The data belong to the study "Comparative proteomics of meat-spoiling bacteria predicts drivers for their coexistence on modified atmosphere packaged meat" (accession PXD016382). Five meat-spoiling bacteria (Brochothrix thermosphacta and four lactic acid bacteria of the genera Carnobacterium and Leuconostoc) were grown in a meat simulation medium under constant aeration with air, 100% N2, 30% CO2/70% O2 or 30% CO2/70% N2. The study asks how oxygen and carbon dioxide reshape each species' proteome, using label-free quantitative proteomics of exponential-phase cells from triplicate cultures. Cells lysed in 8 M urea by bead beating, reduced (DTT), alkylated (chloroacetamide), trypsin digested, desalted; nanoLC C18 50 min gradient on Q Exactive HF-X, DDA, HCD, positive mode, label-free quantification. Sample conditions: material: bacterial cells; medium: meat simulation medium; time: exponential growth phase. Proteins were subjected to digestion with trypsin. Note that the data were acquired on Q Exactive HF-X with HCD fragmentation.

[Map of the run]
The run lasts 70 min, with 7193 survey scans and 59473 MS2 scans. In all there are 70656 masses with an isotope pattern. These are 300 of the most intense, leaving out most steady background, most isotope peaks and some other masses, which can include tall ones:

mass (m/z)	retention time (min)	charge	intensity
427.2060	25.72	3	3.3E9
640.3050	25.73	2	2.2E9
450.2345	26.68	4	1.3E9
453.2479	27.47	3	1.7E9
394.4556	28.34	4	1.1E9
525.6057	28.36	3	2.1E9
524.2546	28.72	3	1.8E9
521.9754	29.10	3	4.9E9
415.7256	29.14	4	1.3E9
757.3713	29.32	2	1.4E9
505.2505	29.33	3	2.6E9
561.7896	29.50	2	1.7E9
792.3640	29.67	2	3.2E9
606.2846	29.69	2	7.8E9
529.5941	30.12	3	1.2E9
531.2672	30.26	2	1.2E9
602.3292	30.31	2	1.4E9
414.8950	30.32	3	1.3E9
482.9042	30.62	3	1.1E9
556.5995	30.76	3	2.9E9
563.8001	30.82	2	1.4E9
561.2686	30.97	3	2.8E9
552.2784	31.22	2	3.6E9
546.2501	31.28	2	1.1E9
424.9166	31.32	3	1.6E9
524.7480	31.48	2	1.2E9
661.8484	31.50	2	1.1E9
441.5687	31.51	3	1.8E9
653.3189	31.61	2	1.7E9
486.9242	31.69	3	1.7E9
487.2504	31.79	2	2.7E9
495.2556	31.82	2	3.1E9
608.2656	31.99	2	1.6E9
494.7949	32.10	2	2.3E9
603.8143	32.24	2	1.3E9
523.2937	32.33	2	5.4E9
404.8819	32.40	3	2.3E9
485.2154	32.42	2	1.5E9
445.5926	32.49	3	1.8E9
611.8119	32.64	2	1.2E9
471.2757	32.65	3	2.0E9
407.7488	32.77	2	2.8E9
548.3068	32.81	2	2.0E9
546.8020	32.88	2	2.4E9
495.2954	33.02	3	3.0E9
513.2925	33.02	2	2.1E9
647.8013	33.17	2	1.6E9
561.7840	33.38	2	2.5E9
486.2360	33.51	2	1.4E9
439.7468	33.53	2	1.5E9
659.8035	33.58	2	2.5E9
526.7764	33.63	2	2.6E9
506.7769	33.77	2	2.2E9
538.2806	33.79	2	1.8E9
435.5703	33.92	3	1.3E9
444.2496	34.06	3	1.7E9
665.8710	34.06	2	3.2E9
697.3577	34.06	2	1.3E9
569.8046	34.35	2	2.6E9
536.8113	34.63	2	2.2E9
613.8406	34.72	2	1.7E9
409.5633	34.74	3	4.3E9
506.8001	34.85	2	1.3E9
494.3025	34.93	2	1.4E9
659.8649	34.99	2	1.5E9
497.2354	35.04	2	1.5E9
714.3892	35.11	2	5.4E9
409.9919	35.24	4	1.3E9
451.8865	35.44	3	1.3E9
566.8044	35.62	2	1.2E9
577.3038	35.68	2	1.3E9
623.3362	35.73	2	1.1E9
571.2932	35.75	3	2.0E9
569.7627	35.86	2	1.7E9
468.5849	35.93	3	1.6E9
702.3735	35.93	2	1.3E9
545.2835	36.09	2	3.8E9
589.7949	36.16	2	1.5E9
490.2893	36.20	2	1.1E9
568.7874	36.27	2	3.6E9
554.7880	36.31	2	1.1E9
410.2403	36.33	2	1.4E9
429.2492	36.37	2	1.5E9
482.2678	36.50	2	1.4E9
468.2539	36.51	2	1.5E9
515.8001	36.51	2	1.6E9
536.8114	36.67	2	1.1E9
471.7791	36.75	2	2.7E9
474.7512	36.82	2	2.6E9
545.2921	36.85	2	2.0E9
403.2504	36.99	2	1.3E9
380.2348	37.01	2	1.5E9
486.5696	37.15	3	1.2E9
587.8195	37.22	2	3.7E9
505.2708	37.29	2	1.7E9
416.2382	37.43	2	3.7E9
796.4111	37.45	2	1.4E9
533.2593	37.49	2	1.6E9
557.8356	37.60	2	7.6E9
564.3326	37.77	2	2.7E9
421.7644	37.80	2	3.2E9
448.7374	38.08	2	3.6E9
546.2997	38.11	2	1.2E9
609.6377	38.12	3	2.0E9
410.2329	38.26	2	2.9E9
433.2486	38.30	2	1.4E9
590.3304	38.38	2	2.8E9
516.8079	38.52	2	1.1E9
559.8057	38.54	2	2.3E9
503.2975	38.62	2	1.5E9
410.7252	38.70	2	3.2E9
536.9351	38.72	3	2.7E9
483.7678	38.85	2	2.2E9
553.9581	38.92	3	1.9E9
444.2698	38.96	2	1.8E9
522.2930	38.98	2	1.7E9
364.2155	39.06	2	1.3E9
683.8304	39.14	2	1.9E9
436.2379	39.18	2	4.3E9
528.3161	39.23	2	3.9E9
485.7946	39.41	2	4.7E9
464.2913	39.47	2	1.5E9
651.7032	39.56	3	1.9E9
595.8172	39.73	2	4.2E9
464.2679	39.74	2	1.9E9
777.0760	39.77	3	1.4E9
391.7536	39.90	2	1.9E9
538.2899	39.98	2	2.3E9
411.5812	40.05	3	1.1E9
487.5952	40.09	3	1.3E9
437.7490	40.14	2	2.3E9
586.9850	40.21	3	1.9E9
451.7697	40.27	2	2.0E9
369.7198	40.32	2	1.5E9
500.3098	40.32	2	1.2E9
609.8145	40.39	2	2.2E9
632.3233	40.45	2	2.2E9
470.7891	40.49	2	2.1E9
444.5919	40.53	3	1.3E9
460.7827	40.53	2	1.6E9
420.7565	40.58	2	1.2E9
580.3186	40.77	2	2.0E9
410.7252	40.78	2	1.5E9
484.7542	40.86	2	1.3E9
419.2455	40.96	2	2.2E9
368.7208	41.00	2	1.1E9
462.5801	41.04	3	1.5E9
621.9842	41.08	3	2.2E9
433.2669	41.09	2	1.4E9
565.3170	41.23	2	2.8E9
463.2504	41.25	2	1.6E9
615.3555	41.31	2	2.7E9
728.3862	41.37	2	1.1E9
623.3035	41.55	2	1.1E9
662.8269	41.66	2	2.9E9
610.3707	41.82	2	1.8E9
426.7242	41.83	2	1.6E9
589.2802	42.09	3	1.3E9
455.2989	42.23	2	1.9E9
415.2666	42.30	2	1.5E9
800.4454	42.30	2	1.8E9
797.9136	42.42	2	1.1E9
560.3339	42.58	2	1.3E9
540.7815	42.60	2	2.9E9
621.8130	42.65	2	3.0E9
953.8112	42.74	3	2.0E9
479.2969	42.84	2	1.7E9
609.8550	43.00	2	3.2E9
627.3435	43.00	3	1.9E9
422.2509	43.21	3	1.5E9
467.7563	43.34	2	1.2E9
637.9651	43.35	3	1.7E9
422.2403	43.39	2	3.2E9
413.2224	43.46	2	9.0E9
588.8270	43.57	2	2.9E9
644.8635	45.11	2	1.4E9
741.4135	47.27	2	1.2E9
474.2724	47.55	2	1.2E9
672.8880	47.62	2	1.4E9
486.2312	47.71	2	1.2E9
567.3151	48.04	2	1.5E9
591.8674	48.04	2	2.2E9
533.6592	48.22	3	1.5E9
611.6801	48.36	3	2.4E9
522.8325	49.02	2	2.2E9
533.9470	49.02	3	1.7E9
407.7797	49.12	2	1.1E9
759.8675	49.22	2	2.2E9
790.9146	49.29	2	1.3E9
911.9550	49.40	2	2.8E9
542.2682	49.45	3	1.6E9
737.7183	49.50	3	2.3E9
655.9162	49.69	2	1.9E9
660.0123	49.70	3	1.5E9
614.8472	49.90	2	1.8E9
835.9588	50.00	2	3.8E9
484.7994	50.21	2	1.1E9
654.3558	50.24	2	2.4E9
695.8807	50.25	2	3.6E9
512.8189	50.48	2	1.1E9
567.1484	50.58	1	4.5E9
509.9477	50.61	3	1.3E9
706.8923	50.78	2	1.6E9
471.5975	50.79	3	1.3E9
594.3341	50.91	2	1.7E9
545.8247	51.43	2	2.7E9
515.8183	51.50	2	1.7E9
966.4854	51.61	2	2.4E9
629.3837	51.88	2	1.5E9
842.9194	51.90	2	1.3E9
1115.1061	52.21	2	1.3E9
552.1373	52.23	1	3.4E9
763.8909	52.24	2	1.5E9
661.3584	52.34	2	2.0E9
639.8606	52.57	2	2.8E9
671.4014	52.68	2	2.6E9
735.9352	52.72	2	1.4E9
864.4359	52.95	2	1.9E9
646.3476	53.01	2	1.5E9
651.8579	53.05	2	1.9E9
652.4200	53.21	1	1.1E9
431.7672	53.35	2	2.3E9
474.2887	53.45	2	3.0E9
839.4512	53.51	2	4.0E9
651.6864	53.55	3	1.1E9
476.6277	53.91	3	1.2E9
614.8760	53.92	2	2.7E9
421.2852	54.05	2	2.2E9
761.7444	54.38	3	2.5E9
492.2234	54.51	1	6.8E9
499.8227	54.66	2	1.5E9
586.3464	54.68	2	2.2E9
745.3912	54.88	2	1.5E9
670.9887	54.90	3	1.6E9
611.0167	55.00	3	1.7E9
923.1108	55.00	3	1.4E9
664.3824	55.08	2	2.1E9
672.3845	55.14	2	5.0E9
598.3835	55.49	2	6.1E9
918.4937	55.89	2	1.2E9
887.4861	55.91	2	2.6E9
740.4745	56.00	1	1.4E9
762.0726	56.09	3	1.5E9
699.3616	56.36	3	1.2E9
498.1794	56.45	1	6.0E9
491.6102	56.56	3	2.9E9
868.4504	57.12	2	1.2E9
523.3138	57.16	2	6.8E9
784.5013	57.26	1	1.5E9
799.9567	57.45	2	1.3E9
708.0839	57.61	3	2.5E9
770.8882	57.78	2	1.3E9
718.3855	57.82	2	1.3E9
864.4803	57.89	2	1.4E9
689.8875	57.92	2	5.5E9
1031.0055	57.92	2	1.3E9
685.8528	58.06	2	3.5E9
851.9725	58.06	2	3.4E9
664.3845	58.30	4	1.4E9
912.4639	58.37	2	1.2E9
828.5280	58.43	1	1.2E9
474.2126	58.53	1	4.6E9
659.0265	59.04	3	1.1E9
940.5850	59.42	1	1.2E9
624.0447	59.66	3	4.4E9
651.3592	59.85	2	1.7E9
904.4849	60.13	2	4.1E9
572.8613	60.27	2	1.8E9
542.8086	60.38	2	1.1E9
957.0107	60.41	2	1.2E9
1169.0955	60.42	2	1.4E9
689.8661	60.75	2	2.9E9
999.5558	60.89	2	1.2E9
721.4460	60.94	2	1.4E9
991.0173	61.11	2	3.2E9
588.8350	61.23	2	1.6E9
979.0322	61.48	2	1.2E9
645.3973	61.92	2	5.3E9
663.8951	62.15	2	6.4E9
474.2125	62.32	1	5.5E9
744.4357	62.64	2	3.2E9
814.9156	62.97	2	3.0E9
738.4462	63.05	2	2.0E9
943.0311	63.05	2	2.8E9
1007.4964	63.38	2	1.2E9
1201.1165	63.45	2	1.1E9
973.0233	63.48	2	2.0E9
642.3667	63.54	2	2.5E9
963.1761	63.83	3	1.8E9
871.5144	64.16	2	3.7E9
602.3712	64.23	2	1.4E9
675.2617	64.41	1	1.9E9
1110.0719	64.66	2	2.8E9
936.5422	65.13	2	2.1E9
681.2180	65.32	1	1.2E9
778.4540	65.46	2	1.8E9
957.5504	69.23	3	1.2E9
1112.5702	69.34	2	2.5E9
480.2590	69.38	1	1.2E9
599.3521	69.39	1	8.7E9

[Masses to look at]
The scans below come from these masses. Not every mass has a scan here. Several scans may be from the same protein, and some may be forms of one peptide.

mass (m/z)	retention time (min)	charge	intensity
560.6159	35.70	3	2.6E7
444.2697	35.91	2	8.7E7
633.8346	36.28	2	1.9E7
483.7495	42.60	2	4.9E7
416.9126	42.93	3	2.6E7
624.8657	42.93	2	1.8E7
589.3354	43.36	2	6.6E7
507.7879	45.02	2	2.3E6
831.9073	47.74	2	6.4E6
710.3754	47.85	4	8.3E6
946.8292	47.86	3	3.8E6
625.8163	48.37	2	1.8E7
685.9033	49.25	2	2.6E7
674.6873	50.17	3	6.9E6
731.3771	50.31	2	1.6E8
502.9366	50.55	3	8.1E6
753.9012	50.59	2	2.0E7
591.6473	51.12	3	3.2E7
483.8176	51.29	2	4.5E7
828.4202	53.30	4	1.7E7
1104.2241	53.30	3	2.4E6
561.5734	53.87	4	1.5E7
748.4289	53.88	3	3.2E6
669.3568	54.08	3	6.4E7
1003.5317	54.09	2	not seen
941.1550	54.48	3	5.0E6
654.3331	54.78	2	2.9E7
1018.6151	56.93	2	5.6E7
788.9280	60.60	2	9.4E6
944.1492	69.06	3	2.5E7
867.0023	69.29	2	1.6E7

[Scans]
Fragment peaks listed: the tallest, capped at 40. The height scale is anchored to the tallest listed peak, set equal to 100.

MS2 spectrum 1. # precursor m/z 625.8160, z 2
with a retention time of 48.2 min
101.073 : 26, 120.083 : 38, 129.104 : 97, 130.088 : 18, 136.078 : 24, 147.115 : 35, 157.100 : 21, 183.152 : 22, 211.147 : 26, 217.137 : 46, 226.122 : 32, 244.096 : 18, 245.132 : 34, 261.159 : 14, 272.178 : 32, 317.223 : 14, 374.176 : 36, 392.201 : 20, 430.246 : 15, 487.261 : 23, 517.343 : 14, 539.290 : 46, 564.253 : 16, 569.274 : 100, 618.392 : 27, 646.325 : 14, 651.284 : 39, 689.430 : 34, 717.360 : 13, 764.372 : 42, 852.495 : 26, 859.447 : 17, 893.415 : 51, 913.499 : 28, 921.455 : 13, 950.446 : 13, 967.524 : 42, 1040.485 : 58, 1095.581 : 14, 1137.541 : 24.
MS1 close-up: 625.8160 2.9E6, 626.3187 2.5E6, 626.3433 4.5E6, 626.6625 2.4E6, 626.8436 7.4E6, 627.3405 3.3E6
Marked peaks:
| m/z | ion |
|---|---|
| 147.115 | y1 +K |
| 261.159 | y2 +N |
| 392.201 | y3 +M |
| 564.253 | y5 +GD |
| 651.284 | y6 +S |
| 764.372 | y7 +L |
| 893.415 | y8 +E |
| 1040.485 | y9 +F |
| 1137.541 | y10 +P |
| 569.274 | y10(2+) |
| 211.147 | b2 +IP |
| 487.261 | b4 +FE |
| 129.104 | y1-18 |
| 130.088 | y1-17 |
| 374.176 | y7-17(2+) |
| 183.152 | a2 |
| 217.137 | PF-28 internal |
| 245.132 | PF internal |
| 120.083 | immonium F |
Rank 1: IPFELSGDMNK (confident)
Likely interfering peptide: GVQDYATSLGLK (2+, m/z 626.34): b2 157.100, y3 317.223, y5 517.343, y6 618.392, y7 689.430, y8 852.495, y9 967.524, y10 1095.581

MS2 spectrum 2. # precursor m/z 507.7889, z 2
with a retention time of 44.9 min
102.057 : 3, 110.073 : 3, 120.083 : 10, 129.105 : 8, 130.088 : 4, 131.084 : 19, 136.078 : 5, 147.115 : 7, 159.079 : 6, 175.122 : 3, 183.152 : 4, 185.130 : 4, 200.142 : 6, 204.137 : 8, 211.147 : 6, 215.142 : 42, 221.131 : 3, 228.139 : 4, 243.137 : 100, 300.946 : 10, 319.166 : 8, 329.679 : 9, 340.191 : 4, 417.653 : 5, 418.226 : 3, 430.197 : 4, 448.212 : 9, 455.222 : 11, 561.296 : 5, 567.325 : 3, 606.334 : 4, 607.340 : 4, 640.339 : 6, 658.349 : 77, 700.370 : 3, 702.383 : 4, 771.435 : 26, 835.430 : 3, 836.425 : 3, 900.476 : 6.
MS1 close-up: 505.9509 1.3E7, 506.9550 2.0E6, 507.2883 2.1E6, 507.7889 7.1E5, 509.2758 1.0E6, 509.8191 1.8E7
Marked peaks:
| m/z | ion |
|---|---|
| 147.115 | y1 +K |
| 204.137 | y2 +G |
| 319.166 | y3 +D |
| 448.212 | y4 +E |
| 561.296 | y5 +L |
| 658.349 | y6 +P |
| 329.679 | y6(2+) |
| 771.435 | y7 +I |
| 900.476 | y8 +E |
| 243.137 | b2 +IE |
| 129.105 | y1-18 |
| 130.088 | y1-17 |
| 430.197 | y4-18 |
| 640.339 | y6-18 |
| 215.142 | a2 |
| 183.152 | IP-28 internal |
| 211.147 | IP internal |
| 340.191 | EIP internal |
| 455.222 | PLED internal |
| 102.057 | immonium E |
Rank 1: IEIPLEDGK via the M+1 peak (confident)

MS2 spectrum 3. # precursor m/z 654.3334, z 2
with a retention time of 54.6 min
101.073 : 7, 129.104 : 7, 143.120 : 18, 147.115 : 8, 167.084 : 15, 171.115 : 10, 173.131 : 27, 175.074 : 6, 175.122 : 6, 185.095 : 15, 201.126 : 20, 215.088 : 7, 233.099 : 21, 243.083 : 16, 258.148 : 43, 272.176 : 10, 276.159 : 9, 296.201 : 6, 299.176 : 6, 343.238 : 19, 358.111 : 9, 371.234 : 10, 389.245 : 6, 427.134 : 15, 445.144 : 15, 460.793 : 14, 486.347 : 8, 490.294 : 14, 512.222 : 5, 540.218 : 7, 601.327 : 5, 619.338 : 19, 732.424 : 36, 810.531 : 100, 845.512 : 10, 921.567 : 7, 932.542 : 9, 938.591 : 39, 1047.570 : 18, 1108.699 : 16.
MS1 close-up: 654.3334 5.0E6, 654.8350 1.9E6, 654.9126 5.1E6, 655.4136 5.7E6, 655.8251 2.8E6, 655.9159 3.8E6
Marked peaks:
| m/z | ion |
|---|---|
| 147.115 | y1 +K |
| 276.159 | y2 +E |
| 389.245 | y3 +I |
| 490.294 | y4 +T |
| 619.338 | y5 +E |
| 732.424 | y6 +L |
| 845.512 | y7 +L |
| 932.542 | y8 +S |
| 1047.570 | y9 +D |
| 129.104 | y1-18 |
| 258.148 | y2-18 |
| 371.234 | y3-18 |
| 601.327 | y5-18 |
| 243.083 | b2-18 |
| 358.111 | b3-18 |
| 445.144 | b4-18 |
| 233.099 | a2 |
Rank 1: EMDSLLETIEK (confident)

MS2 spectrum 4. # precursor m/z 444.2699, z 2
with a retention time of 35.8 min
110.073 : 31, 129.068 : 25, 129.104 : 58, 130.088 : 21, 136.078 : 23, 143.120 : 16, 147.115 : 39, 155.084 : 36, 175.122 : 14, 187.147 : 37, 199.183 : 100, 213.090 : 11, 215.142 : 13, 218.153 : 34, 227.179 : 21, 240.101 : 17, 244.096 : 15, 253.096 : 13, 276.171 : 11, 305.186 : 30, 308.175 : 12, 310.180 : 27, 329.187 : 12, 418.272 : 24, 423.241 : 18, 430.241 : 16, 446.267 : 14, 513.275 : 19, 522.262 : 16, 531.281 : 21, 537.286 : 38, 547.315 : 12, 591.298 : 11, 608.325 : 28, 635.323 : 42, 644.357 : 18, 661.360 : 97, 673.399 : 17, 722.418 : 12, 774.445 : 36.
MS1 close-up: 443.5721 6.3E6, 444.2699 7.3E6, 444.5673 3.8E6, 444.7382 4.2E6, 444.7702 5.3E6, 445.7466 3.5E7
Marked peaks:
| m/z | ion |
|---|---|
| 147.115 | y1 +K |
| 305.186 | y3 +GT |
| 418.272 | y4 +I |
| 547.315 | y5 +E |
| 661.360 | y6 +N |
| 774.445 | y7 +L |
| 227.179 | b2 +LL |
| 129.104 | y1-18 |
| 130.088 | y1-17 |
| 199.183 | a2 |
Rank 1: LLNEIGTK (confident)

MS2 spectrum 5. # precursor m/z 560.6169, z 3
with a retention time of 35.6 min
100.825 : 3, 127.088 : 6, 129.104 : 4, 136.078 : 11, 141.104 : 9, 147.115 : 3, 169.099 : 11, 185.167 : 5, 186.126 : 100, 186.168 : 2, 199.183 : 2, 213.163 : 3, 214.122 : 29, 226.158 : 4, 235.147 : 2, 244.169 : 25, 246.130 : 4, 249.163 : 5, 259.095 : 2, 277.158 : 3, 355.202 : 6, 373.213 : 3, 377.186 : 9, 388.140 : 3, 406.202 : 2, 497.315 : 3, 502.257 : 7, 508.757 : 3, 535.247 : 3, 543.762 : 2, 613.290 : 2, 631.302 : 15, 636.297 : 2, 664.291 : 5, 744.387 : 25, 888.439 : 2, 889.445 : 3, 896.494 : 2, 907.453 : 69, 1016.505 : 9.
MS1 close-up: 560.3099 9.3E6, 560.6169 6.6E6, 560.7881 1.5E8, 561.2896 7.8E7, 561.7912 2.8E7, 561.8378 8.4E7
Marked peaks:
| m/z | ion |
|---|---|
| 147.115 | y1 +K |
| 373.213 | y3-17 |
| 246.130 | a2 |
Rank 1: C[+57.0215]IGC[+57.0215]GAIIQTTDKDK (possible)

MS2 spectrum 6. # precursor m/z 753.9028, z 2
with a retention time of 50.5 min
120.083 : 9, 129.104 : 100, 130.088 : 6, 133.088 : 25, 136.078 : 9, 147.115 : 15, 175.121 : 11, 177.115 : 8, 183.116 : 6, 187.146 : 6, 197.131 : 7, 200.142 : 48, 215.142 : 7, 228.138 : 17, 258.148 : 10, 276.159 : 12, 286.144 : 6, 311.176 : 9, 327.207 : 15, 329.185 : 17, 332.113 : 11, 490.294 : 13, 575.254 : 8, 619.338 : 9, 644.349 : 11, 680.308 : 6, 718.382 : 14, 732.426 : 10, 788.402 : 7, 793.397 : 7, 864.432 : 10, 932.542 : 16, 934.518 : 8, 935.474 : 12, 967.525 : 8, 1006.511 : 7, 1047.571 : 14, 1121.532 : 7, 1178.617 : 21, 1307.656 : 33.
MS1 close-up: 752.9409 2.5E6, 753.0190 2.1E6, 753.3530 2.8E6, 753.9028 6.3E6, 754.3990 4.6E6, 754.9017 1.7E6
Relative to scan 3, this peptide measures about 199.14 Da heavier. The peaks in common include that scan's y1, y2, y4, y5, y6, y8 and y9.
Marked peaks:
| m/z | ion |
|---|---|
| 147.115 | y1 +K |
| 276.159 | y2 +E |
| 490.294 | y4 +TI |
| 619.338 | y5 +E |
| 732.426 | y6 +L |
| 932.542 | y8 +SL |
| 1047.571 | y9 +D |
| 1178.617 | y10 +M |
| 1307.656 | y11 +E |
| 718.382 | y12(2+) +K |
| 200.142 | b2 +AK |
| 329.185 | b3 +E |
| 575.254 | b5 +MD |
| 129.104 | y1-18 |
| 130.088 | y1-17 |
| 258.148 | y2-18 |
| 183.116 | b2-17 |
| 311.176 | b3-18 |
Rank 1: AKEMDSLLETIEK (confident)
Likely interfering peptide: LTATDAAAINEFDR (2+, m/z 754.38): y1 175.121, b2 215.142, y5 680.308, y6 793.397, y7 864.432, y8 935.474, y9 1006.511, y10 1121.532

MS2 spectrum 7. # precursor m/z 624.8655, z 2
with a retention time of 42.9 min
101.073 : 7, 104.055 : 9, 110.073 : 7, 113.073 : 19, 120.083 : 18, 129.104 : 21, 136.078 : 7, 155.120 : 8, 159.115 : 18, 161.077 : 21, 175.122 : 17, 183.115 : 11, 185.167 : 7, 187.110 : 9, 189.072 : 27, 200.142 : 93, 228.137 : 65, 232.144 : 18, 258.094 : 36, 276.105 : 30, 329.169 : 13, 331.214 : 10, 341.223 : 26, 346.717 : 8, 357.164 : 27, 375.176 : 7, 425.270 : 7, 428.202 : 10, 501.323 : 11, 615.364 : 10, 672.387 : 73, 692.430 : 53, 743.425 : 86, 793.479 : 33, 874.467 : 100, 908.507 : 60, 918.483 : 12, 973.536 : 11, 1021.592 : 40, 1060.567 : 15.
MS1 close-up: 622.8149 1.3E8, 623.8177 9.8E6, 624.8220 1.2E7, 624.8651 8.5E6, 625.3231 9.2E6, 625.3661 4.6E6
Marked peaks:
| m/z | ion |
|---|---|
| 175.122 | y1 +R |
| 425.270 | y3 +IH |
| 692.430 | y6 +PGI |
| 346.717 | y6(2+) |
| 793.479 | y7 +T |
| 908.507 | y8 +D |
| 1021.592 | y9 +I |
| 228.137 | b2 +NL |
| 341.223 | b3 +I |
| 200.142 | a2 |
| 110.073 | immonium H |
Rank 1: NLIDTPGIIHR (confident)

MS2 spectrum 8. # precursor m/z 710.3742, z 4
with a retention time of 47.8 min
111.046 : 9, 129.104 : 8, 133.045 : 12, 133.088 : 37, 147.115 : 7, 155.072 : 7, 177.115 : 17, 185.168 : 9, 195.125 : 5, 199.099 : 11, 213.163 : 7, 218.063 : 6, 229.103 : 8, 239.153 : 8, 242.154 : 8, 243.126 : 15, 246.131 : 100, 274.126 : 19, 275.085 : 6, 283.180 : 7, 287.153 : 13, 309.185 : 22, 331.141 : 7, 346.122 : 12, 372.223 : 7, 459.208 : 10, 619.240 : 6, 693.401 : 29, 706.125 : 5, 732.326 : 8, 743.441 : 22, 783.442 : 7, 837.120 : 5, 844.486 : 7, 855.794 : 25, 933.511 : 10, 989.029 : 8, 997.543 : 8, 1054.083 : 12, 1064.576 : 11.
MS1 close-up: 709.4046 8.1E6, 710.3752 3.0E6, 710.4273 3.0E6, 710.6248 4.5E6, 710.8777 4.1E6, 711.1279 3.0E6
Marked peaks:
| m/z | ion |
|---|---|
| 147.115 | y1 +K |
| 195.125 | y3(2+) +LE |
| 743.441 | y7 |
| 372.223 | y7(2+) |
| 844.486 | y8 +T |
| 1064.576 | y10 +GY |
| 933.511 | y17(2+) |
| 997.543 | y18(2+) +Q |
| 1054.083 | y19(2+) +I |
| 783.442 | y22(3+) +GAI |
| 855.794 | y24(3+) +GC[+57.0215] |
| 274.126 | b2 +C[+57.0215]I |
| 619.240 | b6 |
| 732.326 | b7 +I |
| 129.104 | y1-18 |
| 989.029 | y18-17(2+) |
| 133.045 | a1 |
| 246.131 | a2 |
| 706.125 | p-17(4+) |
| 218.063 | GC[+57.0215] internal |
| 242.154 | IQ internal |
| 275.085 | GC[+57.0215]G internal |
| 346.122 | GC[+57.0215]GA internal |
Rank 1: C[+57.0215]IGC[+57.0215]GAIIQTTDKDKLGYTPVSALEK (probable)

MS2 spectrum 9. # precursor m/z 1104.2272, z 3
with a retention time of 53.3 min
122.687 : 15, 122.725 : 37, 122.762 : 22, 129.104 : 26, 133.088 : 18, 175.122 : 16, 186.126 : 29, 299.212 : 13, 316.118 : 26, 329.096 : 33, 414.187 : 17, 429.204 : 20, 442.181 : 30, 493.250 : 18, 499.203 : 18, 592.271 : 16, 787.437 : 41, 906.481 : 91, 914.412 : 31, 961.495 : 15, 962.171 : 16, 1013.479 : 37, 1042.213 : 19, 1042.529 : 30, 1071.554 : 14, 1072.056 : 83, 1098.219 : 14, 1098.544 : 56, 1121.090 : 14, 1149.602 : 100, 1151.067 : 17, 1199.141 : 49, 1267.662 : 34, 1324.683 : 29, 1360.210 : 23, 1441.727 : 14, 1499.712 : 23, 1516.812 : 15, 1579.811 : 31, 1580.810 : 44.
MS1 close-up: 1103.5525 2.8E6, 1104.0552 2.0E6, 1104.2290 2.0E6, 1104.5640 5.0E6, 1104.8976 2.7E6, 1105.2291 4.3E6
Marked peaks:
| m/z | ion |
|---|---|
| 175.122 | y1 +R |
| 906.481 | y15(2+) |
| 1121.090 | y19(2+) |
| 1149.602 | y20(2+) +G |
| 1199.141 | y21(2+) +V |
| 1267.662 | y22(2+) +H |
| 1324.683 | y23(2+) +N |
| 1360.210 | y24(2+) +A |
| 1441.727 | y25(2+) +Y |
| 316.118 | b3 +ADE |
| 429.204 | b4 +L |
| 592.271 | b5 +Y |
| 914.412 | b8 +ANH |
| 1013.479 | b9 +V |
| 1499.712 | b14 |
| 961.495 | y16-18(2+) |
| 1098.219 | p-18(3+) |
| 1098.544 | p-17(3+) |
Rank 1: ADELYANHVGGMLQPPRQEEVESFPELVR (probable)

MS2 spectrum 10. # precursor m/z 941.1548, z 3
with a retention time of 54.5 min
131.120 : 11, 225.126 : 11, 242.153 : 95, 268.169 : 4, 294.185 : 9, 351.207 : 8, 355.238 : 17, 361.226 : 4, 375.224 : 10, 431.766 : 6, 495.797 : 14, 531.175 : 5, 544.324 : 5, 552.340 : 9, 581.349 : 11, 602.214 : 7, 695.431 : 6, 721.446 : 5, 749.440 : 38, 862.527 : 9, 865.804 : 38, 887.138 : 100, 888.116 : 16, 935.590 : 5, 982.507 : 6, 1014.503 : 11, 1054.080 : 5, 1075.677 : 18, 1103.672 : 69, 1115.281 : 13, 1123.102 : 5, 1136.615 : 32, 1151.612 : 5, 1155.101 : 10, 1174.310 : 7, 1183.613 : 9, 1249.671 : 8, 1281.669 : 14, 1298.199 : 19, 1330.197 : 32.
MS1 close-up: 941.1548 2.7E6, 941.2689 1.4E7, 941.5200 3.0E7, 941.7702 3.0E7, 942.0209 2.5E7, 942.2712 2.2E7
Marked peaks:
| m/z | ion |
|---|---|
| 1054.080 | y19(2+) |
| 531.175 | b5 |
| 602.214 | b6 +A |
Rank 1: C[+39.9949]IGC[+57.0215]GAIIQTTDKDKLGYTPVSALEK (unlikely)

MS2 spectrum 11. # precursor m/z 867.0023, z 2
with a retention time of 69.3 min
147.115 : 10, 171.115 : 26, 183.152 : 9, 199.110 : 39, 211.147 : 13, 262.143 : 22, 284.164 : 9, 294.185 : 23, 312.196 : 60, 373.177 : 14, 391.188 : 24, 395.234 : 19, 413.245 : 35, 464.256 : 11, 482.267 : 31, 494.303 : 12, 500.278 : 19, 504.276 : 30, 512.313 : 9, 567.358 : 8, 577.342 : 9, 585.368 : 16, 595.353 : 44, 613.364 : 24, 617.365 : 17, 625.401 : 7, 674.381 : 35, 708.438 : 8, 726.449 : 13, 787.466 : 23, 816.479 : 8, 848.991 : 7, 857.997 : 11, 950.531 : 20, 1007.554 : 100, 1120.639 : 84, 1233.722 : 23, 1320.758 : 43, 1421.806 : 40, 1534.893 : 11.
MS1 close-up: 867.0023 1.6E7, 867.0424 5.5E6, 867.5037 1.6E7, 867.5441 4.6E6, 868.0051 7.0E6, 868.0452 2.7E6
Marked peaks:
| m/z | ion |
|---|---|
| 147.115 | y1 +K |
| 262.143 | y2 +D |
| 391.188 | y3 +E |
| 504.276 | y4 +I |
| 674.381 | y6 +GL |
| 787.466 | y7 +L |
| 950.531 | y8 +Y |
| 1007.554 | y9 +G |
| 1120.639 | y10 +I |
| 1233.722 | y11 +I |
| 617.365 | y11(2+) |
| 1320.758 | y12 +S |
| 1421.806 | y13 +T |
| 1534.893 | y14 +L |
| 816.479 | y15(2+) +P |
| 199.110 | b2 +TP |
| 312.196 | b3 +L |
| 413.245 | b4 +T |
| 500.278 | b5 +S |
| 613.364 | b6 +I |
| 726.449 | b7 +I |
| 373.177 | y3-18 |
| 294.185 | b3-18 |
| 395.234 | b4-18 |
| 482.267 | b5-18 |
| 595.353 | b6-18 |
| 708.438 | b7-18 |
| 171.115 | a2 |
| 585.368 | a6 |
| 857.997 | p-18(2+) |
| 183.152 | PL-28 internal |
| 211.147 | PL internal |
| 512.313 | PLTSI internal |
| 625.401 | PLTSII internal |
Rank 1: TPLTSIIGYLGLIEDK (confident)

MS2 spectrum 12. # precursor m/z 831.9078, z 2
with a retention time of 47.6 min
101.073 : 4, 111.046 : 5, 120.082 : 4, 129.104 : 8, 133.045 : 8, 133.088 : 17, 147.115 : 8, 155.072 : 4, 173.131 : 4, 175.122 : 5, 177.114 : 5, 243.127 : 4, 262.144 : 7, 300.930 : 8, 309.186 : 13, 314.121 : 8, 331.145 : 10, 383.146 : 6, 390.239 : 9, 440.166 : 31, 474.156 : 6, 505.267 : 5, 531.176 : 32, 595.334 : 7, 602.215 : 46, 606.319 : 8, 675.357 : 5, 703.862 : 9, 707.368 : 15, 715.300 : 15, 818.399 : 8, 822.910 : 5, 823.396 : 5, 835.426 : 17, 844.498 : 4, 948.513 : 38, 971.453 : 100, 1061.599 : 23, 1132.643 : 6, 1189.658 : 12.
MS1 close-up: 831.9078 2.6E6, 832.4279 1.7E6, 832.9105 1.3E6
Marked peaks:
| m/z | ion |
|---|---|
| 147.115 | y1 +K |
| 262.144 | y2 +D |
| 390.239 | y3 +K |
| 505.267 | y4 +D |
| 606.319 | y5 +T |
| 707.368 | y6 +T |
| 835.426 | y7 +Q |
| 948.513 | y8 +I |
| 1061.599 | y9 +I |
| 1132.643 | y10 +A |
| 1189.658 | y11 +G |
| 595.334 | y11(2+) |
| 675.357 | y12(2+) +C[+57.0215] |
| 703.862 | y13(2+) +G |
| 314.121 | b3 +C[+39.9949]IG |
| 474.156 | b4 +C[+57.0215] |
| 531.176 | b5 +G |
| 602.215 | b6 +A |
| 715.300 | b7 +I |
| 129.104 | y1-18 |
| 818.399 | y7-17 |
| 822.910 | p-18(2+) |
| 823.396 | p-17(2+) |
| 331.145 | IGC[+57.0215] internal |
| 101.073 | immonium Q |
| 133.045 | immonium C(cam) |
Rank 1: C[+39.9949]IGC[+57.0215]GAIIQTTDKDK (likely)

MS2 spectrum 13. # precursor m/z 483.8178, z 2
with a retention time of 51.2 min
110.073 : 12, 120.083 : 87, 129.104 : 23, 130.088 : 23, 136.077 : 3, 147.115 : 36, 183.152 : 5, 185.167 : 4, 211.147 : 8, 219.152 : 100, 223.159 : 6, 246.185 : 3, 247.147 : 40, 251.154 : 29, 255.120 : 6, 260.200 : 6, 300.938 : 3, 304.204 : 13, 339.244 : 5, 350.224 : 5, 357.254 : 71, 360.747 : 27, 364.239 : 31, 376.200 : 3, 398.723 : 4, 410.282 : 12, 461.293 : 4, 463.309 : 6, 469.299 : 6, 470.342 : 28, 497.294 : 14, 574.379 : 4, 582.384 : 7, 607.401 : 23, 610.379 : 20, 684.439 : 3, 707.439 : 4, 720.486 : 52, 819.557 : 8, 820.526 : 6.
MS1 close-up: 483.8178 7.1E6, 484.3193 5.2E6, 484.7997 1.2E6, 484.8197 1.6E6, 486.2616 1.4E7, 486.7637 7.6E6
Marked peaks:
| m/z | ion |
|---|---|
| 147.115 | y1 +K |
| 260.200 | y2 +L |
| 357.254 | y3 +P |
| 470.342 | y4 +L |
| 607.401 | y5 +H |
| 304.204 | y5(2+) |
| 720.486 | y6 +L |
| 360.747 | y6(2+) |
| 819.557 | y7 +V |
| 410.282 | y7(2+) |
| 247.147 | b2 +FV |
| 497.294 | b4 +LH |
| 610.379 | b5 +L |
| 707.439 | b6 +P |
| 820.526 | b7 +L |
| 129.104 | y1-18 |
| 130.088 | y1-17 |
| 339.244 | y3-18 |
| 219.152 | a2 |
| 469.299 | a4 |
| 582.384 | a5 |
| 183.152 | LP-28 internal |
| 211.147 | LP internal |
| 223.159 | LH-28 internal |
| 251.154 | LH internal |
| 350.224 | VLH internal |
| 364.239 | LHL internal |
| 461.293 | LHLP internal |
| 463.309 | VLHL internal |
| 110.073 | immonium H |
| 120.083 | immonium F |
Rank 1: FVLHLPLK (confident)

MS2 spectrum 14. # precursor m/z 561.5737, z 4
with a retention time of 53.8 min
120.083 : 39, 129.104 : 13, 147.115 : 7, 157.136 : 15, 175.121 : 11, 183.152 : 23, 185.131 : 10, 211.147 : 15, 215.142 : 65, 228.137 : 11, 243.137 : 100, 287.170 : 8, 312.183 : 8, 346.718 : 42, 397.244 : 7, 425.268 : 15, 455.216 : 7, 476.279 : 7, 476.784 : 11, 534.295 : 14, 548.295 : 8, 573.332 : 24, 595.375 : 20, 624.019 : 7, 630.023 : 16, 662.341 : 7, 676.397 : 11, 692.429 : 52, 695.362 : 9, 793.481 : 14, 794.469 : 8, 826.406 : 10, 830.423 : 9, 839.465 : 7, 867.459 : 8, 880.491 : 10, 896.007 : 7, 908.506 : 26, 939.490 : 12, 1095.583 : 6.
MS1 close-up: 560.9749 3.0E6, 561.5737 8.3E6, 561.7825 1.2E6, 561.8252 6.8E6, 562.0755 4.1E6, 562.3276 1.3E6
Compared with scan 7, the neutral mass is about 994.55 Da heavier. Shared peaks include that scan's y1, y3, y6, y6(2+), y7 and y8.
Marked peaks:
| m/z | ion |
|---|---|
| 175.121 | y1 +R |
| 312.183 | y2 +H |
| 425.268 | y3 +I |
| 595.375 | y5 +GI |
| 692.429 | y6 +P |
| 346.718 | y6(2+) |
| 793.481 | y7 +T |
| 397.244 | y7(2+) |
| 908.506 | y8 +D |
| 839.465 | y15(2+) |
| 896.007 | y16(2+) +L |
| 630.023 | y17(3+) +P |
| 243.137 | b2 +IE |
| 867.459 | b8 |
| 215.142 | a2 |
| 183.152 | IP-28 internal |
| 211.147 | IP internal |
| 228.137 | NL internal |
| 455.216 | PLED internal |
Rank 1: IEIPLEDGKNLIDTPGIIHR (confident)

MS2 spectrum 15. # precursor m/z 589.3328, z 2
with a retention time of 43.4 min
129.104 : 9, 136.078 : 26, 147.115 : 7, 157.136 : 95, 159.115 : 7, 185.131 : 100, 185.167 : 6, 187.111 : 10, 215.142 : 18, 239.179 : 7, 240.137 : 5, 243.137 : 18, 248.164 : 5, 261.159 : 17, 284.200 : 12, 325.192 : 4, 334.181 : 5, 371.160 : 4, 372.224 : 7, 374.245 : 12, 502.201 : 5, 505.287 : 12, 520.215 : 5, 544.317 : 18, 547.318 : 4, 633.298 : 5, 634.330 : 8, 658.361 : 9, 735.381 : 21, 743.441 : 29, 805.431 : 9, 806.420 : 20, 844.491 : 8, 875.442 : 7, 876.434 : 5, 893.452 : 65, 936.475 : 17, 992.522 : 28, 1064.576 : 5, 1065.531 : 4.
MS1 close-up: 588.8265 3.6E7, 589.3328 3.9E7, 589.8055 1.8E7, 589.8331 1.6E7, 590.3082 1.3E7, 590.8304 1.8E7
Marked peaks:
| m/z | ion |
|---|---|
| 147.115 | y1 +K |
| 261.159 | y2 +N |
| 374.245 | y3 +L |
| 505.287 | y4 +M |
| 634.330 | y5 +E |
| 735.381 | y6 +T |
| 806.420 | y7 +A |
| 893.452 | y8 +S |
| 992.522 | y9 +V |
| 185.131 | b2 +AL |
| 284.200 | b3 +V |
| 129.104 | y1-18 |
| 875.442 | y8-18 |
| 157.136 | a2 |
| 159.115 | VS-28 internal |
| 187.111 | VS internal |
Rank 1: ALVSATEMLNK via the M+1 peak (probable)
Likely interfering peptide: LEMFNPGGSVK (2+, m/z 589.81): b2 243.137, y6 544.317, y7 658.361, y8 805.431, y9 936.475

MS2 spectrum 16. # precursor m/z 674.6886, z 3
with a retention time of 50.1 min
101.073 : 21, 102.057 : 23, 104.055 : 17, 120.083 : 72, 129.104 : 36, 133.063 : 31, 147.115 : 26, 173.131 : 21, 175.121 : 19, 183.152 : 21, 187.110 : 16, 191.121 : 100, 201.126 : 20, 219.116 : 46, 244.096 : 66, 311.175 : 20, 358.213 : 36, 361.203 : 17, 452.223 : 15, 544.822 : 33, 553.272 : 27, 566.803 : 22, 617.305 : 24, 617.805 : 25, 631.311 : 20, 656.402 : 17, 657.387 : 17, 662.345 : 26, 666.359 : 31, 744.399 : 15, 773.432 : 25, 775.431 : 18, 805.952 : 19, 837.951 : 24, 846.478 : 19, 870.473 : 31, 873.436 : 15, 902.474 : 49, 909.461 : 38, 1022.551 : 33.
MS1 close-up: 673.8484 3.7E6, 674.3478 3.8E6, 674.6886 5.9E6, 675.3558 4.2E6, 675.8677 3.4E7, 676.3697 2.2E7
Marked peaks:
| m/z | ion |
|---|---|
| 147.115 | y1 +K |
| 452.223 | y4 +SAM[+15.9949] |
| 553.272 | y5 +T |
| 666.359 | y6 +L |
| 773.432 | y14(2+) |
| 837.951 | y15(2+) +E |
| 902.474 | y16(2+) +E |
| 219.116 | b2 +AF |
| 129.104 | y1-18 |
| 805.952 | y15-64(2+) |
| 870.473 | y16-64(2+) |
| 191.121 | a2 |
| 102.057 | immonium E |
| 104.055 | immonium M |
| 120.083 | immonium F |
Rank 1: AFEEGLRPEDVILTSAM[+15.9949]K (probable)

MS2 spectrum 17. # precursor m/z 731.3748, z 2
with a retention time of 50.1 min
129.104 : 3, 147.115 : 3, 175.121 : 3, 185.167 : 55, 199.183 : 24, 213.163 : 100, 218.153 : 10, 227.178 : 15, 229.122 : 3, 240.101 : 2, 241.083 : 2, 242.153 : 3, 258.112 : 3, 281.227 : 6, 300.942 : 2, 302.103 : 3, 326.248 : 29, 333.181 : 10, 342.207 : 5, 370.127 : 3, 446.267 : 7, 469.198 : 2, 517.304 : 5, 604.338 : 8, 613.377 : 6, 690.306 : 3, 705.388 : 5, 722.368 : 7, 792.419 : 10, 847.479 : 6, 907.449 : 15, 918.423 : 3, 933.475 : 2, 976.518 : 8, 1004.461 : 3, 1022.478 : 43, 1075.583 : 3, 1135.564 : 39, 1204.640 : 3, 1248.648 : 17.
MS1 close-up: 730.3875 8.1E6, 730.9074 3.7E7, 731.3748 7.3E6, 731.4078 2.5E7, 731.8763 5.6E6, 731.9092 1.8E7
Marked peaks:
| m/z | ion |
|---|---|
| 175.121 | y1 +R |
| 613.377 | y5 |
| 847.479 | y7 +SF |
| 976.518 | y8 +E |
| 1075.583 | y9 +V |
| 1204.640 | y10 +E |
| 258.112 | b2 +QE |
| 240.101 | b2-18 |
| 241.083 | b2-17 |
| 370.127 | b3-17 |
| 469.198 | b4-17 |
| 722.368 | p-18(2+) |
Rank 1: QEEVESFPELVR (probable)
Likely interfering peptide: VLILDDSTSALDAK (2+, m/z 730.91): y1 147.115, b2 213.163, y2 218.153, b3 326.248, y3 333.181, y4 446.267, y5 517.304, y6 604.338, y7 705.388, y8 792.419, y9 907.449, y10 1022.478, y11 1135.564, y12 1248.648

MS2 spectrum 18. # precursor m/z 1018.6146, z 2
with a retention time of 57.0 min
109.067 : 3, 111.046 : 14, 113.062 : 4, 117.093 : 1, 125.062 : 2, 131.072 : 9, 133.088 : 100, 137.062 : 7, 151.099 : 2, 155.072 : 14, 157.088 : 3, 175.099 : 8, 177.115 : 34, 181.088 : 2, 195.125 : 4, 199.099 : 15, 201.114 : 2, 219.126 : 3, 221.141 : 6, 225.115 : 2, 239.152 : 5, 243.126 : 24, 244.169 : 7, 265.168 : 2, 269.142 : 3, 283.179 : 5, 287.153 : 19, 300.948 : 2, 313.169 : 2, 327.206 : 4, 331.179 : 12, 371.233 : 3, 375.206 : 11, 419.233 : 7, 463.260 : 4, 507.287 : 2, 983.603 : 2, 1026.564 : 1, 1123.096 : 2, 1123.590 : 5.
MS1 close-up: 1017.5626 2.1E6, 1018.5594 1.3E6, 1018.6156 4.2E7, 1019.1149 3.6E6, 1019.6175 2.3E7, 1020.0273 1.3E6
Marked peaks:
| m/z | ion |
|---|---|
| 244.169 | y2 +PK |
| 983.603 | y9 |
Rank 1: FVGNNPVLLVGNKVDLLPK (possible)

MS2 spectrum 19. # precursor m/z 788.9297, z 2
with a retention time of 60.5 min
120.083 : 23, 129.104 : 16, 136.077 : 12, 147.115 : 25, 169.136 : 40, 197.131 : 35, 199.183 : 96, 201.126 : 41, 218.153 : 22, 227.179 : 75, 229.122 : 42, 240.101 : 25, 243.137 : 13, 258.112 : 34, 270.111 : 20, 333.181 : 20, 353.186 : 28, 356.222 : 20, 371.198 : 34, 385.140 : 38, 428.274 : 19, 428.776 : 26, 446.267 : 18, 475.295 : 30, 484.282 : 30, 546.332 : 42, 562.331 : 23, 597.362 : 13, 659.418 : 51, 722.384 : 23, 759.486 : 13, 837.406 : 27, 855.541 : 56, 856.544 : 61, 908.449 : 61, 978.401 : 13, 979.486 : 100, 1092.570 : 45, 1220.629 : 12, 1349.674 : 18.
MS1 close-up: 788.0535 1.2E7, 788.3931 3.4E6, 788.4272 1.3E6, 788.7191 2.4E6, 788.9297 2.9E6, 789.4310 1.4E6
Marked peaks:
| m/z | ion |
|---|---|
| 147.115 | y1 +K |
| 218.153 | y2 +A |
| 333.181 | y3 +D |
| 446.267 | y4 +L |
| 722.384 | y6 +FE |
| 837.406 | y7 +D |
| 908.449 | y8 +A |
| 979.486 | y9 +A |
| 1092.570 | y10 +L |
| 1220.629 | y11 +Q |
| 1349.674 | y12 +E |
| 227.179 | b2 +LL |
| 356.222 | b3 +E |
| 484.282 | b4 +Q |
| 129.104 | y1-18 |
| 201.126 | y2-17 |
| 199.183 | a2 |
| 229.122 | LD internal |
| 240.101 | EQ-18 internal |
| 243.137 | LE internal |
| 258.112 | EQ internal |
| 353.186 | LEQ-18 internal |
| 371.198 | LEQ internal |
| 120.083 | immonium F |
Rank 1: LLEQLAADFELDAK via the M+1 peak (confident)

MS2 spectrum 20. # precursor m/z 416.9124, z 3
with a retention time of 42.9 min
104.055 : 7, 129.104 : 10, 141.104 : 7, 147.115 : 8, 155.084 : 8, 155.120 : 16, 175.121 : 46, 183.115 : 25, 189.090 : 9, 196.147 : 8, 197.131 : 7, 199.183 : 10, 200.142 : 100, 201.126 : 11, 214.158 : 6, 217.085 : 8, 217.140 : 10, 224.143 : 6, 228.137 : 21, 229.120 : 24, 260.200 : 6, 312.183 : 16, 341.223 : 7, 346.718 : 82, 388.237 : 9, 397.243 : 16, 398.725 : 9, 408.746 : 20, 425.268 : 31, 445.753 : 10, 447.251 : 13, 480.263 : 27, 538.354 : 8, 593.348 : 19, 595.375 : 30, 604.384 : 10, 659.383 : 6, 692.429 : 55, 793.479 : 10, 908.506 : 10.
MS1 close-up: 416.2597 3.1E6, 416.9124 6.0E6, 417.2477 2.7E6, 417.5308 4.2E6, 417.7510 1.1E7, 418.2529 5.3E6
The same neutral mass as scan 7, at another charge and at about the same time. Shared peaks include that scan's b2, b3, y1, y3, y6, y6(2+), y7 and y8.
Marked peaks:
| m/z | ion |
|---|---|
| 175.121 | y1 +R |
| 312.183 | y2 +H |
| 425.268 | y3 +I |
| 538.354 | y4 +I |
| 595.375 | y5 +G |
| 692.429 | y6 +P |
| 346.718 | y6(2+) |
| 793.479 | y7 +T |
| 397.243 | y7(2+) |
| 908.506 | y8 +D |
| 228.137 | b2 +NL |
| 341.223 | b3 +I |
| 388.237 | y7-18(2+) |
| 445.753 | y8-18(2+) |
| 200.142 | a2 |
| 155.084 | PG internal |
| 189.090 | DT-28 internal |
| 201.126 | ID-28 internal |
| 217.085 | DT internal |
| 229.120 | ID internal |
Rank 1: NLIDTPGIIHR (confident)

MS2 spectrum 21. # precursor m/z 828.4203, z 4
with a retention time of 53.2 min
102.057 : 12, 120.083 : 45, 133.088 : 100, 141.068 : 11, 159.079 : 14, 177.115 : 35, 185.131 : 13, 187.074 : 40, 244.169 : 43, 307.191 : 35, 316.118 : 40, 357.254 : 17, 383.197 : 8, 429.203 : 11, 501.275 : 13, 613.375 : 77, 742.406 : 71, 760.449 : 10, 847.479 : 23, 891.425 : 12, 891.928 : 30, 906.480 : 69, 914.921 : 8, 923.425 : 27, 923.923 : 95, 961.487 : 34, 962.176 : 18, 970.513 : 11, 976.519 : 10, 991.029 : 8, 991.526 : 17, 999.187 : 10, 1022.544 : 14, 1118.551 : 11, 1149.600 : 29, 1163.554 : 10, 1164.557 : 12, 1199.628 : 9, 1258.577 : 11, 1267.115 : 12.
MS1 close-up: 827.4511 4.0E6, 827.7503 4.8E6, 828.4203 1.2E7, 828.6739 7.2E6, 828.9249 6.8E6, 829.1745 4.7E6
The same neutral mass as scan 9, at another charge and at about the same time. Shared peaks include scan 9's b3, b4, y15(2+) and y20(2+).
Marked peaks:
| m/z | ion |
|---|---|
| 613.375 | y5 |
| 307.191 | y5(2+) |
| 760.449 | y6 +F |
| 847.479 | y7 +S |
| 976.519 | y8 +E |
| 906.480 | y15(2+) |
| 970.513 | y16(2+) +Q |
| 1149.600 | y20(2+) |
| 961.487 | y25(3+) |
| 999.187 | y26(3+) +L |
| 187.074 | b2 +AD |
| 316.118 | b3 +E |
| 429.203 | b4 +L |
| 1258.577 | b12 |
| 1118.551 | b20(2+) |
| 1267.115 | b23-18(2+) |
| 159.079 | a2 |
| 102.057 | immonium E |
| 120.083 | immonium F |
Rank 1: ADELYANHVGGMLQPPRQEEVESFPELVR (probable)

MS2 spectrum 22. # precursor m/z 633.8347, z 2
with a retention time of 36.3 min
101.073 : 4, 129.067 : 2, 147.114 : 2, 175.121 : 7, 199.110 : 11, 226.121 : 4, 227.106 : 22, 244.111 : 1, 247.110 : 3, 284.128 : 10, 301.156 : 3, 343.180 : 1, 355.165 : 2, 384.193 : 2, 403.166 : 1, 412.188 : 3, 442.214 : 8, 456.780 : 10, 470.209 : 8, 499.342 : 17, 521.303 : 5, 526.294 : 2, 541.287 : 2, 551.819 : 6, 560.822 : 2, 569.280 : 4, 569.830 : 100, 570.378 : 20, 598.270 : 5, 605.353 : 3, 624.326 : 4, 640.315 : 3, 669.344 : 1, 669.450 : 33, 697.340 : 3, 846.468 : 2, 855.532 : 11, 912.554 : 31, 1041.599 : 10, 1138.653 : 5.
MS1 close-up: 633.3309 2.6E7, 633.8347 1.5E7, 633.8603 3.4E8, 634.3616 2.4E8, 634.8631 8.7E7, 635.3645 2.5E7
Marked peaks:
| m/z | ion |
|---|---|
| 147.114 | y1 +K |
| 846.468 | y7 |
| 403.166 | b3-17 |
| 101.073 | a1 |
| 624.326 | p-18(2+) |
Rank 1: QYQSQEELLK via the M+1 peak (possible); alternatively KNEM[+15.9949]INNFIK (unlikely)
Different peptides fit this precursor.

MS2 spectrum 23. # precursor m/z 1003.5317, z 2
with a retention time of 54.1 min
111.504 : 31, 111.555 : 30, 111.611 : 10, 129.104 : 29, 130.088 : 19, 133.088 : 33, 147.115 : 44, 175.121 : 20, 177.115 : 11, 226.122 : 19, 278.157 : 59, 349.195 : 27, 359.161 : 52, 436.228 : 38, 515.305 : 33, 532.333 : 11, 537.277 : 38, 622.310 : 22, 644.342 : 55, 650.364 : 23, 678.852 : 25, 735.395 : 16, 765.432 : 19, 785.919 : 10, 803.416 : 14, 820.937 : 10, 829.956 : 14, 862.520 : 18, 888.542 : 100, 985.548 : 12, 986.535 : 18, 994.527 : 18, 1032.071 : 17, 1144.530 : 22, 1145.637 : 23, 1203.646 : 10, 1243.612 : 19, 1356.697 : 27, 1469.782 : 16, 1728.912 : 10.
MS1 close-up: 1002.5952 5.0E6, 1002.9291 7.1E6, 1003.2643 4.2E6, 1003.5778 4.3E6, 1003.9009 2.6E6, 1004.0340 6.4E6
Relative to scan 16, this peptide measures about 16.00 Da lighter. The peaks in common include that scan's y1. Shifted by that mass, divided by the ion's charge: that scan's y4 to 436.228, y5 to 537.277, y6 to 650.364, y14(2+) to 765.432, y15(2+) to 829.956.
Marked peaks:
| m/z | ion |
|---|---|
| 147.115 | y1 +K |
| 278.157 | y2 +M |
| 349.195 | y3 +A |
| 436.228 | y4 +S |
| 537.277 | y5 +T |
| 650.364 | y6 +L |
| 862.520 | y8 +VI |
| 1203.646 | y11 +PED |
| 765.432 | y14(2+) +GLR |
| 829.956 | y15(2+) +E |
| 803.416 | b7 |
| 1243.612 | b11 |
| 622.310 | b11(2+) |
| 1356.697 | b12 +I |
| 678.852 | b12(2+) |
| 1469.782 | b13 +L |
| 735.395 | b13(2+) |
| 785.919 | b14(2+) +T |
| 1728.912 | b16 +SA |
| 129.104 | y1-18 |
| 130.088 | y1-17 |
| 994.527 | p-18(2+) |
Rank 1: AFEEGLRPEDVILTSAMK (confident)

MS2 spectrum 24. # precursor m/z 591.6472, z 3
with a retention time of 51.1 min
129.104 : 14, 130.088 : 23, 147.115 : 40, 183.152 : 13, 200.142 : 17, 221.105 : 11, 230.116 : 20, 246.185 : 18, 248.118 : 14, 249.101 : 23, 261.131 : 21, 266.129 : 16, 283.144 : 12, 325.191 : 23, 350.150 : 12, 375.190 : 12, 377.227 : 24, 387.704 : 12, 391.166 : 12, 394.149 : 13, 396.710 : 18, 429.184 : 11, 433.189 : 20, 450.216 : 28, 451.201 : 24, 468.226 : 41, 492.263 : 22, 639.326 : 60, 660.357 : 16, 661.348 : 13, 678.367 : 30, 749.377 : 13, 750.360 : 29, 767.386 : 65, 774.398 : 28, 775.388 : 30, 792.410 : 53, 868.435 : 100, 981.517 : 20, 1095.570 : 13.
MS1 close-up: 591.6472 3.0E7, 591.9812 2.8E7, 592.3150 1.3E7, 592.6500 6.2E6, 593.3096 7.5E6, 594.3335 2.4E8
Marked peaks:
| m/z | ion |
|---|---|
| 147.115 | y1 +K |
| 246.185 | y2 +V |
| 377.227 | y3 +M |
| 639.326 | y5 +FD |
| 767.386 | y6 +Q |
| 868.435 | y7 +T |
| 981.517 | y8 +L |
| 1095.570 | y9 +N |
| 266.129 | b2 +QH |
| 468.226 | b4 +TT |
| 283.144 | b5(2+) +P |
| 678.367 | b6 +L |
| 792.410 | b7 +N |
| 396.710 | b7(2+) |
| 129.104 | y1-18 |
| 130.088 | y1-17 |
| 749.377 | y6-18 |
| 750.360 | y6-17 |
| 375.190 | y6-18(2+) |
| 248.118 | b2-18 |
| 249.101 | b2-17 |
| 350.150 | b3-17 |
| 450.216 | b4-18 |
| 451.201 | b4-17 |
| 660.357 | b6-18 |
| 774.398 | b7-18 |
| 775.388 | b7-17 |
| 387.704 | b7-18(2+) |
| 230.116 | TQ internal |
| 325.191 | PLN internal |
| 391.166 | QFD internal |
| 394.149 | FDM internal |
Rank 1: QHTTPLNLTQFDMVK (confident)

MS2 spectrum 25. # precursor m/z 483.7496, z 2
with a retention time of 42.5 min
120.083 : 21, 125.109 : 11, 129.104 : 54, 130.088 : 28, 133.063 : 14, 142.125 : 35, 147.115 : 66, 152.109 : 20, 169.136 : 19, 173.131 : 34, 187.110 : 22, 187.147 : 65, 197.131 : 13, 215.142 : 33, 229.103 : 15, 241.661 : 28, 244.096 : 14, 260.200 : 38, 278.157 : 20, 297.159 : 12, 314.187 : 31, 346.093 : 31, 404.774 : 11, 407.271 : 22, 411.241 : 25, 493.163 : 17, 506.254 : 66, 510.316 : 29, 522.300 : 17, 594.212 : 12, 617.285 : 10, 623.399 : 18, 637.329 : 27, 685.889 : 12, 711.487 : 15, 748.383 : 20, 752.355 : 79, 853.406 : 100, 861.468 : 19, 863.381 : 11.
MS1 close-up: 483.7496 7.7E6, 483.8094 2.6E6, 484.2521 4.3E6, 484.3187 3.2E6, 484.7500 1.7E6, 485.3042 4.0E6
Marked peaks:
| m/z | ion |
|---|---|
| 147.115 | y1 +K |
| 260.200 | y2 +L |
| 407.271 | y3 +F |
| 522.300 | y4 +D |
| 637.329 | y5 +D |
| 752.355 | y6 +D |
| 853.406 | y7 +T |
| 215.142 | b2 +LT |
| 129.104 | y1-18 |
| 130.088 | y1-17 |
| 197.131 | b2-18 |
| 187.147 | a2 |
| 346.093 | DDD internal |
| 493.163 | DDDF internal |
| 120.083 | immonium F |
Rank 1: LTDDDFLK (confident)

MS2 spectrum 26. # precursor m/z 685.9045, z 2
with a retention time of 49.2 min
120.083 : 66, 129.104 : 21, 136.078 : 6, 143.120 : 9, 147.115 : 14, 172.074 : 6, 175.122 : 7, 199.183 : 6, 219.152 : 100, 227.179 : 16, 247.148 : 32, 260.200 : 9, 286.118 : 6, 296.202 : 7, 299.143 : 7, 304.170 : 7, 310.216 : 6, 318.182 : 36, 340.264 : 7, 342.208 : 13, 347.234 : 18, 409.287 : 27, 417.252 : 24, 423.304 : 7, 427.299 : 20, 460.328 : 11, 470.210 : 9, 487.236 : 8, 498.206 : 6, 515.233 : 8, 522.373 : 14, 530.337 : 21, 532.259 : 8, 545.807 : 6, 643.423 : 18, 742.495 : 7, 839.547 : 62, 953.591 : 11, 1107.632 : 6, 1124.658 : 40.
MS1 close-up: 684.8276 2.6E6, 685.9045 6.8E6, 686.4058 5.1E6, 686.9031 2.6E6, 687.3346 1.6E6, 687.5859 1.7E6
Marked peaks:
| m/z | ion |
|---|---|
| 147.115 | y1 +K |
| 318.182 | y3 +GN |
| 417.252 | y4 +V |
| 530.337 | y5 +L |
| 643.423 | y6 +L |
| 742.495 | y7 +V |
| 839.547 | y8 +P |
| 953.591 | y9 +N |
| 1124.658 | y11 +GN |
| 247.148 | b2 +FV |
| 304.170 | b3 +G |
| 532.259 | b5 +NN |
| 129.104 | y1-18 |
| 1107.632 | y11-17 |
| 515.233 | b5-17 |
| 219.152 | a2 |
| 172.074 | GN internal |
| 199.183 | LL-28 internal |
| 227.179 | LL internal |
| 286.118 | GNN internal |
| 310.216 | PVL internal |
| 423.304 | PVLL internal |
| 522.373 | PVLLV internal |
| 120.083 | immonium F |
Rank 1: FVGNNPVLLVGNK (confident)

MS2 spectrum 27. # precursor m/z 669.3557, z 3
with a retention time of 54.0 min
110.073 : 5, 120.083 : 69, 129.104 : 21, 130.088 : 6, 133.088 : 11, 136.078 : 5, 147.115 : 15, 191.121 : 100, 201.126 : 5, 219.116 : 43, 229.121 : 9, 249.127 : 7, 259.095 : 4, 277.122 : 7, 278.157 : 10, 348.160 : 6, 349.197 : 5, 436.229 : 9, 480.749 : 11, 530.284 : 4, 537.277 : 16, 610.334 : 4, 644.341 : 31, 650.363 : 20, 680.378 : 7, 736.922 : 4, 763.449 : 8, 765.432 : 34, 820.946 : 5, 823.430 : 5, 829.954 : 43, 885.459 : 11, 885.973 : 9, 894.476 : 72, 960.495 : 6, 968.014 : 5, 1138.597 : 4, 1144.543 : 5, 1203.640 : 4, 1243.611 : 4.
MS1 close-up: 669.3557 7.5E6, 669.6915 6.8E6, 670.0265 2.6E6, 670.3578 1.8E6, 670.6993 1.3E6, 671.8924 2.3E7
Same neutral mass as scan 23, in a different charge state and at about the same time. Shared peaks include that scan's y2, y3, y4, y5, y6, y11, y14(2+) and y15(2+).
Marked peaks:
| m/z | ion |
|---|---|
| 147.115 | y1 +K |
| 278.157 | y2 +M |
| 349.197 | y3 +A |
| 436.229 | y4 +S |
| 537.277 | y5 +T |
| 650.363 | y6 +L |
| 763.449 | y7 +I |
| 1203.640 | y11 |
| 680.378 | y12(2+) +R |
| 736.922 | y13(2+) +L |
| 765.432 | y14(2+) +G |
| 829.954 | y15(2+) +E |
| 894.476 | y16(2+) +E |
| 968.014 | y17(2+) +F |
| 219.116 | b2 +AF |
| 348.160 | b3 +E |
| 1144.543 | b10 |
| 1243.611 | b11 +V |
| 129.104 | y1-18 |
| 130.088 | y1-17 |
| 820.946 | y15-18(2+) |
| 191.121 | a2 |
| 249.127 | FE-28 internal |
| 259.095 | EE internal |
| 277.122 | FE internal |
| 120.083 | immonium F |
Rank 1: AFEEGLRPEDVILTSAMK (confident)

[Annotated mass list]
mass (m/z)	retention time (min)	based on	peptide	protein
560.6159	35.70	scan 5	C[+57.0215]IGC[+57.0215]GAIIQTTDKDK (uncertain)	Ribosome biogenesis GTPase YqeH (A0A2R8A1F5), if the peptide is right
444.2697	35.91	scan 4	LLNEIGTK	Ribosome biogenesis GTPase YqeH (A0A2R8A1F5)
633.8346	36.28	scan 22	QYQSQEELLK via the M+1 peak (only a guess)	histidine kinase (A0A2R8A407), if the peptide is right
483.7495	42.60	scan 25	LTDDDFLK	Ribosome biogenesis GTPase YqeH (A0A2R8A1F5)
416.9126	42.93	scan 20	NLIDTPGIIHR	Ribosome biogenesis GTPase YqeH (A0A2R8A1F5)
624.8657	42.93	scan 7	NLIDTPGIIHR	Ribosome biogenesis GTPase YqeH (A0A2R8A1F5)
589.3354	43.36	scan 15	ALVSATEMLNK via the M+1 peak	fba
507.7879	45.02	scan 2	IEIPLEDGK via the M+1 peak	Ribosome biogenesis GTPase YqeH (A0A2R8A1F5)
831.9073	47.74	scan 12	C[+39.9949]IGC[+57.0215]GAIIQTTDKDK (uncertain)	Ribosome biogenesis GTPase YqeH (A0A2R8A1F5), if the peptide is right
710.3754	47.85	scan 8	C[+57.0215]IGC[+57.0215]GAIIQTTDKDKLGYTPVSALEK	Ribosome biogenesis GTPase YqeH (A0A2R8A1F5)
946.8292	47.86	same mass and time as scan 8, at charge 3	C[+57.0215]IGC[+57.0215]GAIIQTTDKDKLGYTPVSALEK	Ribosome biogenesis GTPase YqeH (A0A2R8A1F5)
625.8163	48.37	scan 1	IPFELSGDMNK	histidine kinase (A0A2R8A407)
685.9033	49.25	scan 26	FVGNNPVLLVGNK	Ribosome biogenesis GTPase YqeH (A0A2R8A1F5)
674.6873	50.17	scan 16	AFEEGLRPEDVILTSAM[+15.9949]K	Ribosome biogenesis GTPase YqeH (A0A2R8A1F5)
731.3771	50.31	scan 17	QEEVESFPELVR	Ribosome biogenesis GTPase YqeH (A0A2R8A1F5)
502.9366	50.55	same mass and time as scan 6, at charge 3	AKEMDSLLETIEK	Ribosome biogenesis GTPase YqeH (A0A2R8A1F5)
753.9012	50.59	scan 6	AKEMDSLLETIEK	Ribosome biogenesis GTPase YqeH (A0A2R8A1F5)
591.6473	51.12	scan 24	QHTTPLNLTQFDMVK	histidine kinase (A0A2R8A407)
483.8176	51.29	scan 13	FVLHLPLK	histidine kinase (A0A2R8A407)
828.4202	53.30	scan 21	ADELYANHVGGMLQPPRQEEVESFPELVR	Ribosome biogenesis GTPase YqeH (A0A2R8A1F5)
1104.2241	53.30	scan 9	ADELYANHVGGMLQPPRQEEVESFPELVR	Ribosome biogenesis GTPase YqeH (A0A2R8A1F5)
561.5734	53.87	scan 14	IEIPLEDGKNLIDTPGIIHR	Ribosome biogenesis GTPase YqeH (A0A2R8A1F5)
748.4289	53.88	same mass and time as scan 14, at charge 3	IEIPLEDGKNLIDTPGIIHR	Ribosome biogenesis GTPase YqeH (A0A2R8A1F5)
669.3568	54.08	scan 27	AFEEGLRPEDVILTSAMK	Ribosome biogenesis GTPase YqeH (A0A2R8A1F5)
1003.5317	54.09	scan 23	AFEEGLRPEDVILTSAMK	Ribosome biogenesis GTPase YqeH (A0A2R8A1F5)
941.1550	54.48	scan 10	C[+39.9949]IGC[+57.0215]GAIIQTTDKDKLGYTPVSALEK (only a guess)	Ribosome biogenesis GTPase YqeH (A0A2R8A1F5), if the peptide is right
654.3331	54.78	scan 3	EMDSLLETIEK	Ribosome biogenesis GTPase YqeH (A0A2R8A1F5)
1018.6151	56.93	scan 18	FVGNNPVLLVGNKVDLLPK (uncertain)	Ribosome biogenesis GTPase YqeH (A0A2R8A1F5), if the peptide is right
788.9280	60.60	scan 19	LLEQLAADFELDAK via the M+1 peak	histidine kinase (A0A2R8A407)
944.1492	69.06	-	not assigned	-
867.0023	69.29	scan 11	TPLTSIIGYLGLIEDK	histidine kinase (A0A2R8A407)

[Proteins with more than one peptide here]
- Scans 1, 11, 13, 19 and 24: 5 peptides of histidine kinase (CKN69_02335, A0A2R8A407). These scans cover residues 112-122, 161-176, 213-241 and 363-370 of its 378 residues. Scan 22 may belong here too.
- Scans 2, 3, 4, 6, 7, 8, 9, 14, 16, 17, 20, 21, 23, 25, 26 and 27: 12 peptides of Ribosome biogenesis GTPase YqeH (CKN69_12230, A0A2R8A1F5). These scans cover residues 14-39, 65-80, 104-116, 137-167, 215-234 and 304-332 of its 377 residues. Scans 5, 10, 12 and 18 may belong here too.